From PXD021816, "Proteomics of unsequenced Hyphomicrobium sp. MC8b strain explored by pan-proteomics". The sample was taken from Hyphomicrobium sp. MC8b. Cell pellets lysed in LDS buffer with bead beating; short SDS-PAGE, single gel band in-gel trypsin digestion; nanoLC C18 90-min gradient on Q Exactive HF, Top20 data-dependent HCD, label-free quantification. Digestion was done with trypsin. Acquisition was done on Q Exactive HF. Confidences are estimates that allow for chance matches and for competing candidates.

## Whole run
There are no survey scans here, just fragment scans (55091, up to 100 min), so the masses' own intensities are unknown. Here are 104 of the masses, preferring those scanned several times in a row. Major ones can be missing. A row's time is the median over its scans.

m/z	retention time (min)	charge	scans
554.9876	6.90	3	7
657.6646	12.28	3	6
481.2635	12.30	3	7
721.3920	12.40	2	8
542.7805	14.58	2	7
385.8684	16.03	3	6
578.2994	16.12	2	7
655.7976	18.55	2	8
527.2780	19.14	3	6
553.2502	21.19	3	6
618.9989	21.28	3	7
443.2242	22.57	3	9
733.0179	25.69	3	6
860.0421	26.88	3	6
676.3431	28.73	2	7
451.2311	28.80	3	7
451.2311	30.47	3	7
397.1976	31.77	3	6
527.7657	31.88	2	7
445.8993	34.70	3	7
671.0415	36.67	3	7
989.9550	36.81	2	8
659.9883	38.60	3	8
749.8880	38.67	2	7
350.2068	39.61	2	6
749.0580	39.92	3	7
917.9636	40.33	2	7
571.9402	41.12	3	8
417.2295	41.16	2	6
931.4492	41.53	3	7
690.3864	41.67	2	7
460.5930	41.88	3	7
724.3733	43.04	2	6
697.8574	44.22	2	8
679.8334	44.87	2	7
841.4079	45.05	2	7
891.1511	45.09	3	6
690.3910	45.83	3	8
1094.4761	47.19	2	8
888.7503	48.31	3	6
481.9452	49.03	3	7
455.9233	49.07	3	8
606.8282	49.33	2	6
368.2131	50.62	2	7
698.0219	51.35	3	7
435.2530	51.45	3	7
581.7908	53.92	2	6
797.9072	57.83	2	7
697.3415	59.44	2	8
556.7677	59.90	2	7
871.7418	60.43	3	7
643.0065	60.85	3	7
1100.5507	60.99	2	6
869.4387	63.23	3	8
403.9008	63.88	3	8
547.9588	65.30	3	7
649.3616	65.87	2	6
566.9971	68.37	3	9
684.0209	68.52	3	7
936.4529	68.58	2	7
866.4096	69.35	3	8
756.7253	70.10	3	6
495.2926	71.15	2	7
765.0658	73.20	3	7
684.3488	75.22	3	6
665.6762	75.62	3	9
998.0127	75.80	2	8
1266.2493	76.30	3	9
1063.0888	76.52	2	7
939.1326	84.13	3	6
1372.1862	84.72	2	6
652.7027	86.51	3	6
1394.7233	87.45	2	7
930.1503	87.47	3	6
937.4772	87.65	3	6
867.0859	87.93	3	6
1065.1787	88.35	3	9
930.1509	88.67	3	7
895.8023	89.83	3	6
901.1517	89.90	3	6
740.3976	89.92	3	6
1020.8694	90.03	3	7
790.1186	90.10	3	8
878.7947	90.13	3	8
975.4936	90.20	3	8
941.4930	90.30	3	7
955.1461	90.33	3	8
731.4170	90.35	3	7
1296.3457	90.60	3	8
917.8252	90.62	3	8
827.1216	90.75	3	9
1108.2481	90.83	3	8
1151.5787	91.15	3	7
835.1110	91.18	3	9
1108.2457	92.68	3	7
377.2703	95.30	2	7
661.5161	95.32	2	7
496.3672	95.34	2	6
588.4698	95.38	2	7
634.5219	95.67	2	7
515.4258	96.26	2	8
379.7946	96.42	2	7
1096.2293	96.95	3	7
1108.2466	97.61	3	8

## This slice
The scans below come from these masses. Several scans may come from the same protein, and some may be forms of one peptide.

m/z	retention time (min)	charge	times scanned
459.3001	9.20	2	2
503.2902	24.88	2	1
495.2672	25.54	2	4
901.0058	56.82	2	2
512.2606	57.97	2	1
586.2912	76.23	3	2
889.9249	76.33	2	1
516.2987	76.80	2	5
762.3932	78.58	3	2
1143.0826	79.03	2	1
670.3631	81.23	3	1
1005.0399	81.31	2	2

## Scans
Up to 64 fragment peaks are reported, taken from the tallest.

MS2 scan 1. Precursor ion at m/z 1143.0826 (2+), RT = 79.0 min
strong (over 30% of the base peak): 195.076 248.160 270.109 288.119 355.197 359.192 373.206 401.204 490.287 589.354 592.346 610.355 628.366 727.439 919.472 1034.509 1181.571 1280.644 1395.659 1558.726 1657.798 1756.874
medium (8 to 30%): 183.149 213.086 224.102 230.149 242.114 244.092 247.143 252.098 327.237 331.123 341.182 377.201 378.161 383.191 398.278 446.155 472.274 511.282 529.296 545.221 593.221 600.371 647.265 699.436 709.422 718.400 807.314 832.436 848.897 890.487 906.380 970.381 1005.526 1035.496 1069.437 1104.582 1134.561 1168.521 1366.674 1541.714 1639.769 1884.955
Candidate: ETGIKVVYDVFDSNEVLETK, very high, 99%
From: Putrescine-binding periplasmic protein (SAMN04488557_3933, A0A1I7NW60, Hyphomicrobium facile)
Annotated peaks:
213.09 b2-H2O
230.15 y2-H2O
244.09 NE internal
247.14 VF internal
248.16 y2
270.11 b3-H2O
288.12 b3
327.24 KVV internal
331.12 SNE internal
359.19 y3-H2O
373.21 a4
377.20 y3
383.19 b4-H2O
398.28 GIKV internal
401.20 b4
472.27 y4-H2O
490.29 y4
511.28 b5-H2O
529.30 b5
589.35 y5
600.37 a6
610.36 b6-H2O
628.37 b6
699.44 a7
709.42 b7-H2O
718.40 y6
727.44 b7
832.44 y7
848.90 b15++
890.49 b8
919.47 y8
1005.53 b9
1034.51 y9
1104.58 b10
1134.56 p-NH3++
1181.57 y10
1280.64 y11
1366.67 b12
1395.66 y12
1541.71 y13-NH3
1558.73 y13
1639.77 y14-H2O
1657.80 y14
1756.87 y15
1884.96 y16

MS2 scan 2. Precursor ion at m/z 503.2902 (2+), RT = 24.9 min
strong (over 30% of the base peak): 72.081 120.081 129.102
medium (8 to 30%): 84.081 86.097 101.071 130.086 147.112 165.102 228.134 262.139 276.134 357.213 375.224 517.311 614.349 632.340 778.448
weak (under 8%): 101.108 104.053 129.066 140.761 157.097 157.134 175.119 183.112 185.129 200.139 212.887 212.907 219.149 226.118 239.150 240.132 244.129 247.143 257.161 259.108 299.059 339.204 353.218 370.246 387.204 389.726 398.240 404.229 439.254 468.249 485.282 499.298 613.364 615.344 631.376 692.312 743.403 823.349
Candidate: AGVFQKLDK, very high, 99%
From: Putrescine-binding periplasmic protein (SAMN04488557_3933, A0A1I7NW60, Hyphomicrobium facile)
Annotated peaks:
72.08 immonium V
84.08 immonium K-NH3
86.10 immonium L/I
101.07 a2
101.11 immonium K
120.08 immonium F
129.07 b2
129.10 y1-H2O
130.09 y1-NH3
147.11 y1
157.10 GV internal
200.14 a3
219.15 VF-CO internal
228.13 b3
244.13 y2-H2O
247.14 VF internal
257.16 QK internal
262.14 y2
276.13 FQ internal
357.21 y3-H2O
370.25 QKL internal
375.22 y3
389.73 y6++
404.23 FQK internal
517.31 FQKL internal
613.36 y5-H2O
614.35 y5-NH3
631.38 y5
778.45 y6

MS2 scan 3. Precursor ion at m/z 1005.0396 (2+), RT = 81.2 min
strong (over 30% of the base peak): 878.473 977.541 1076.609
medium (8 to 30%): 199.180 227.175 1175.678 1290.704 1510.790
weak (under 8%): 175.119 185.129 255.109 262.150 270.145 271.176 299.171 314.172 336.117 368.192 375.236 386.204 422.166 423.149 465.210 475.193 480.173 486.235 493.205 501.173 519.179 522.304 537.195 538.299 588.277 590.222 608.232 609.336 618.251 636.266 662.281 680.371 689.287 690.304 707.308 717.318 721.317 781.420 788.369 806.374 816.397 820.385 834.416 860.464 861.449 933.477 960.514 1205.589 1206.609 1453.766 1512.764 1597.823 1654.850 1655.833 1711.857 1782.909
Candidate: not identified

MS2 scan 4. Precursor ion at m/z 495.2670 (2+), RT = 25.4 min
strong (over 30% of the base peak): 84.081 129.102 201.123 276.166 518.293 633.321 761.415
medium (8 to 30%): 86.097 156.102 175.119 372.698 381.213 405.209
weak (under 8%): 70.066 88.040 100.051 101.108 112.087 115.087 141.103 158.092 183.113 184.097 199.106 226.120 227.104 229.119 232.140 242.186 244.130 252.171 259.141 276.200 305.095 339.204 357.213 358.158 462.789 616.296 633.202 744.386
Candidate: DLKDLETR, very high, 99%
Annotated peaks:
84.08 immonium K-NH3
86.10 immonium L/I
88.04 a1
101.11 immonium K
112.09 immonium R-NH3
158.09 y1-NH3
175.12 y1
201.12 a2
229.12 b2
242.19 LK internal
244.13 KD internal
259.14 y2-NH3
276.17 y2
339.20 b3-H2O
357.21 b3
358.16 DLE internal
372.70 y6-NH3++
381.21 y6++
405.21 y3
518.29 y4
616.30 y5-NH3
633.32 y5
744.39 y6-NH3
761.42 y6

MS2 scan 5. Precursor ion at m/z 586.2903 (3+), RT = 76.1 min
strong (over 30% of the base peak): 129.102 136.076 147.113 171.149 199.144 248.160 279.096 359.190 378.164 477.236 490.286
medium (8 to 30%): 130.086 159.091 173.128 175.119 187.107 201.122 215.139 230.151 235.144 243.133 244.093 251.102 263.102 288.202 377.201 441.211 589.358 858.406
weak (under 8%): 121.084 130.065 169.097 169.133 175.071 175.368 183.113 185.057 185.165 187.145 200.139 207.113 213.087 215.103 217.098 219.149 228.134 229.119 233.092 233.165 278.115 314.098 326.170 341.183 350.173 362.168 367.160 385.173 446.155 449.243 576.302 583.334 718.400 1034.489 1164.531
Compared with scan 1, this peptide measures about 528.30 Da lighter. Recurring here: scan 1's y2, y3, y4, y5, y6 and y9. Shifted by that mass: that scan's b7 to 199.14 (b2 here), b9 to 477.24 (b4 here).
Candidate: VVYDVFDSNEVLETK, very high, 99%
From: Putrescine-binding periplasmic protein (SAMN04488557_3933, A0A1I7NW60, Hyphomicrobium facile)
Annotated peaks:
129.10 y1-H2O
130.09 y1-NH3
136.08 immonium Y
147.11 y1
171.15 a2
187.11 DV-CO internal
199.14 b2
201.12 EV-CO internal
215.10 DV internal
215.14 LE-CO internal
229.12 EV internal
230.15 y2-H2O
243.13 LE internal
244.09 NE internal
248.16 y2
251.10 YD-CO internal
263.10 FD internal
279.10 YD internal
359.19 y3-H2O
362.17 DVF internal
377.20 y3
378.16 VYD internal
446.16 DSNE internal
477.24 b4
490.29 y4
576.30 b5
589.36 y5
718.40 y6
1034.49 y9
1164.53 y10-NH3

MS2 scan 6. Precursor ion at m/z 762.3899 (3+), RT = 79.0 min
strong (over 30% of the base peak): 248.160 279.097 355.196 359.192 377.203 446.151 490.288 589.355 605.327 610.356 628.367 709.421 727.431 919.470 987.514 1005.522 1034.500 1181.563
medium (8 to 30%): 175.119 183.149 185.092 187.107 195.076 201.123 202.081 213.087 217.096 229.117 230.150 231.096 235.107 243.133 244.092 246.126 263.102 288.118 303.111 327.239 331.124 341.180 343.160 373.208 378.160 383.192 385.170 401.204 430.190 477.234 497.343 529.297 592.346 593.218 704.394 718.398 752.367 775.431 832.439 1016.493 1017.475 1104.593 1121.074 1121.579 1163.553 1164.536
The same neutral mass as scan 1, in a different charge state and at about the same time. Shared peaks include that scan's y3, y4, y5, y6, y7, y8, y9 and y10.
Candidate: ETGIKVVYDVFDSNEVLETK, very high, 99%
From: Putrescine-binding periplasmic protein (SAMN04488557_3933, A0A1I7NW60, Hyphomicrobium facile)
Annotated peaks:
201.12 EV-CO internal
202.08 SN internal
213.09 b2-H2O
229.12 EV internal
230.15 y2-H2O
231.10 b2
235.11 FD-CO internal
243.13 LE internal
244.09 NE internal
248.16 y2
263.10 FD internal
279.10 YD internal
288.12 b3
327.24 KVV internal
331.12 SNE internal
343.16 NEV internal
359.19 y3-H2O
373.21 a4
377.20 y3
383.19 b4-H2O
401.20 b4
430.19 SNEV internal
446.15 DSNE internal
477.23 VVYD internal
490.29 y4
529.30 b5
589.36 y5
610.36 b6-H2O
628.37 b6
709.42 b7-H2O
718.40 y6
727.43 b7
832.44 y7
919.47 y8
987.51 b9-H2O
1005.52 b9
1016.49 y9-H2O
1017.48 y9-NH3
1034.50 y9
1104.59 b10
1163.55 y10-H2O
1164.54 y10-NH3
1181.56 y10

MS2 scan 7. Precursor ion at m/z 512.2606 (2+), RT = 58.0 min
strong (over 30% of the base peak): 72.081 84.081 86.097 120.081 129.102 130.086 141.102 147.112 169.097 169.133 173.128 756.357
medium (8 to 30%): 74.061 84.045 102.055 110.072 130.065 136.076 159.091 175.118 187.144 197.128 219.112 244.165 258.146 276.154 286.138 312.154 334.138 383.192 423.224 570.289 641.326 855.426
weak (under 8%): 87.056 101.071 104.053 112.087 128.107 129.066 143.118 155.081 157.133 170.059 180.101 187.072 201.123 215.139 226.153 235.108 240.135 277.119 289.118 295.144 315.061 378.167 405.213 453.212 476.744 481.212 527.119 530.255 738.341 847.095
Candidate: APVDAFFEK, very high, 99%
Annotated peaks:
72.08 immonium V
84.05 immonium E-H2O
84.08 immonium K-NH3
102.06 immonium E
120.08 immonium F
129.10 y1-H2O
130.09 y1-NH3
141.10 a2
147.11 y1
169.10 b2
169.13 PV-CO internal
187.07 DA internal
197.13 PV internal
219.11 AF internal
258.15 y2-H2O
276.15 y2
277.12 FE internal
286.14 VDA internal
295.14 FF internal
312.15 PVD internal
334.14 DAF internal
383.19 b4
405.21 y3-H2O
423.22 y3
476.74 y8++
570.29 y4
641.33 y5
738.34 y6-H2O
756.36 y6
855.43 y7

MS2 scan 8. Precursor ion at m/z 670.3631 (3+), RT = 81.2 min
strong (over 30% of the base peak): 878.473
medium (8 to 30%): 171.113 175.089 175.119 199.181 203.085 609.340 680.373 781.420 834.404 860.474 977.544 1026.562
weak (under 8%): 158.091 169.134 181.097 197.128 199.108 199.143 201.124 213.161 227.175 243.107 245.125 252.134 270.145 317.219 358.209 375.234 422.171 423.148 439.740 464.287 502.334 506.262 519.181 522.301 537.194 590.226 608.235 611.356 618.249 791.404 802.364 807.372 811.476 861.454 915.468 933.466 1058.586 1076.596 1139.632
Candidate: unidentified

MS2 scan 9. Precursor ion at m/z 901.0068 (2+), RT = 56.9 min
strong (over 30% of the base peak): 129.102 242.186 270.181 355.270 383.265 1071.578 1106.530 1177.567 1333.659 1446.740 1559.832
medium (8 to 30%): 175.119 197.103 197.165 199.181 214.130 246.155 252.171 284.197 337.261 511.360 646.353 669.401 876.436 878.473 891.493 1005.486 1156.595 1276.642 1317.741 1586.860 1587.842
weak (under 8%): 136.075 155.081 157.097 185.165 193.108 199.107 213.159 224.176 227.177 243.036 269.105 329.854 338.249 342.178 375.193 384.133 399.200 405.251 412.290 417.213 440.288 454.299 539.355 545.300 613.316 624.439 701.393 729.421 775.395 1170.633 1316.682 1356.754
Candidate: IKLLGVASE(me)SE(me)TGIEAR, low, 45%; something else, low, 55%
Annotated peaks:
129.10 GV-CO internal
157.10 GV internal
175.12 y1
199.18 LL-CO internal
224.18 b2-H2O
227.18 LL internal
242.19 b2
246.16 y2
270.18 LGV internal
284.20 LLG internal
337.26 b3-H2O
338.25 b3-NH3
355.27 b3
375.19 y3
383.27 LLGV internal
412.29 KLLG internal
545.30 y5
624.44 b6
646.35 y6
876.44 y8
1106.53 y10
1177.57 y11
1276.64 y12
1333.66 y13
1446.74 y14
1559.83 y15

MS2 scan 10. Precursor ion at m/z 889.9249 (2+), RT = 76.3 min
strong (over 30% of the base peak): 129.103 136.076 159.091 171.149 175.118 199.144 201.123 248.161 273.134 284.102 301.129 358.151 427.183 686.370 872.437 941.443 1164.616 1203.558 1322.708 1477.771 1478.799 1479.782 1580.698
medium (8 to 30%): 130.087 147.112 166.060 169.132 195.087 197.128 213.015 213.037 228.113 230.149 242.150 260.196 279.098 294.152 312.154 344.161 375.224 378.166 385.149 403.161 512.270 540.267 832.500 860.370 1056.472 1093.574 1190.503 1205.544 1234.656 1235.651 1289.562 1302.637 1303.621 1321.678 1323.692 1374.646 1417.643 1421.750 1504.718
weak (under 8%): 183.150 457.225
Relative to scan 5, the neutral mass is about 21.99 Da heavier. Recurring here: that scan's b2, y1 and y2. Shifted by that mass: that scan's y9 to 1056.47.
Candidate: VVYDVFDSNEVLETK and a sodium ion in place of a proton (+21.982 Da), position not fixed by the fragments, high, 90%
From: Putrescine-binding periplasmic protein (SAMN04488557_3933, A0A1I7NW60, Hyphomicrobium facile)
Annotated peaks:
129.10 y1-H2O
130.09 y1-NH3
136.08 immonium Y
147.11 y1
171.15 a2
199.14 b2
230.15 y2-H2O
248.16 y2
378.17 VYD internal
941.44 y8
1056.47 y9
1190.50 b10
1203.56 y10
1289.56 b11
1302.64 y11
1417.64 y12
1580.70 y13

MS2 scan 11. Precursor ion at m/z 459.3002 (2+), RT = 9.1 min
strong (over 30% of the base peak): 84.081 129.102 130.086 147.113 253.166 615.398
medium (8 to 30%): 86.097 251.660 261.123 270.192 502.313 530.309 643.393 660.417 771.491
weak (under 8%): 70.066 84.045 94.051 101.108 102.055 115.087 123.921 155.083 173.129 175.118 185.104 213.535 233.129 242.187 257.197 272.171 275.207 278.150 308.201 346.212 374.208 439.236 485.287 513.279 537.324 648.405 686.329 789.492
Candidate: IRPYIKK, low, 60%; something else, low, 40%
From: Putrescine-binding periplasmic protein (SAMN04488557_3933, A0A1I7NW60, Hyphomicrobium facile), if the peptide is right
Annotated peaks:
70.07 immonium P
84.08 immonium K-NH3
86.10 immonium L/I
101.11 immonium K
129.10 y1-H2O
130.09 y1-NH3
147.11 y1
233.13 PY-CO internal
242.19 IK internal
253.17 b2-NH3
257.20 y2-H2O
261.12 PY internal
270.19 b2
275.21 y2
374.21 PYI internal
502.31 a4
513.28 b4-NH3
530.31 b4
615.40 a5
643.39 b5
648.41 y5
771.49 b6

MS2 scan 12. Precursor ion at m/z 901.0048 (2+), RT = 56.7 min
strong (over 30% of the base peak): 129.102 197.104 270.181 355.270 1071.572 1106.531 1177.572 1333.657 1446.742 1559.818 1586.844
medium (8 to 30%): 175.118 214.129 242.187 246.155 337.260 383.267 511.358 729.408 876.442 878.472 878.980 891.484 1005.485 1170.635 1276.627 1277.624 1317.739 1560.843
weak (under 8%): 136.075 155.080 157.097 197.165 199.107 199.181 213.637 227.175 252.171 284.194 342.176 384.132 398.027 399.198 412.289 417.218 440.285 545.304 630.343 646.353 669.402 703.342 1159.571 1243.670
Candidate: IKLLGVASE(me)SE(me)TGIEAR, low, 55%; something else, low, 45%
Annotated peaks:
129.10 GV-CO internal
157.10 GV internal
175.12 y1
199.18 LL-CO internal
227.18 LL internal
242.19 b2
246.16 y2
270.18 LGV internal
284.19 LLG internal
337.26 b3-H2O
355.27 b3
383.27 LLGV internal
412.29 KLLG internal
545.30 y5
646.35 y6
876.44 y8
1106.53 y10
1159.57 y11-H2O
1177.57 y11
1276.63 y12
1277.62 y12 M+1
1333.66 y13
1446.74 y14
1559.82 y15

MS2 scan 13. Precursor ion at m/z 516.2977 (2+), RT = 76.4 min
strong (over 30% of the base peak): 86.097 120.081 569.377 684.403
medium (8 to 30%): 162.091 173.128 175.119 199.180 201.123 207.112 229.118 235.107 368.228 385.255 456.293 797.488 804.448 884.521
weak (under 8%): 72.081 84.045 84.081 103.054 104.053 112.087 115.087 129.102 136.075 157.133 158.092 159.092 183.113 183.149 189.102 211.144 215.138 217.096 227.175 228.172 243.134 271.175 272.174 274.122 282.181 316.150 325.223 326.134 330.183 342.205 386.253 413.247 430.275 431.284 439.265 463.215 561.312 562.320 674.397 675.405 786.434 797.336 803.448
Candidate: FSIDLAPLR, high, 90%
Annotated peaks:
86.10 immonium L/I
112.09 immonium R-NH3
120.08 immonium F
158.09 y1-NH3
173.13 SI-CO internal
175.12 y1
183.11 SI-H2O internal
183.15 PL-CO internal
201.12 SI internal
207.11 a2
211.14 PL internal
217.10 b2-H2O
229.12 ID internal
235.11 b2
271.18 y2-NH3
282.18 LAP internal
316.15 SID internal
330.18 b3-H2O
368.23 y3-NH3
385.26 y3
439.27 y4-NH3
456.29 y4
463.22 b4
569.38 y5
684.40 y6
797.49 y7
884.52 y8

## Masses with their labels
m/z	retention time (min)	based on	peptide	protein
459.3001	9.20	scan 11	IRPYIKK (uncertain)	Putrescine-binding periplasmic protein (A0A1I7NW60), if the peptide is right
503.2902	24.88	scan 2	AGVFQKLDK	Putrescine-binding periplasmic protein (A0A1I7NW60)
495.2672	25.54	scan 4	DLKDLETR	-
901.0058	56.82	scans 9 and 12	IKLLGVASE(me)SE(me)TGIEAR (uncertain)	-
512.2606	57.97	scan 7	APVDAFFEK	-
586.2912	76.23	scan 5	VVYDVFDSNEVLETK	Putrescine-binding periplasmic protein (A0A1I7NW60)
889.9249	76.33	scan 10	VVYDVFDSNEVLETK with a sodium ion in place of a proton (+21.982 Da) (unlocalised)	Putrescine-binding periplasmic protein (A0A1I7NW60)
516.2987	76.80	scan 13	FSIDLAPLR	-
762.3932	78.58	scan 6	ETGIKVVYDVFDSNEVLETK	Putrescine-binding periplasmic protein (A0A1I7NW60)
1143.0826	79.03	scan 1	ETGIKVVYDVFDSNEVLETK	Putrescine-binding periplasmic protein (A0A1I7NW60)
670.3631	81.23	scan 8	not assigned	-
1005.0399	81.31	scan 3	not assigned	-

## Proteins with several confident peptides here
- Scans 1, 2, 5, 6 and 10: 3 peptides of Putrescine-binding periplasmic protein (SAMN04488557_3933, A0A1I7NW60, Hyphomicrobium facile). These scans cover residues 53-72 and 96-104 of its 369 residues. Scan 11 may belong here too.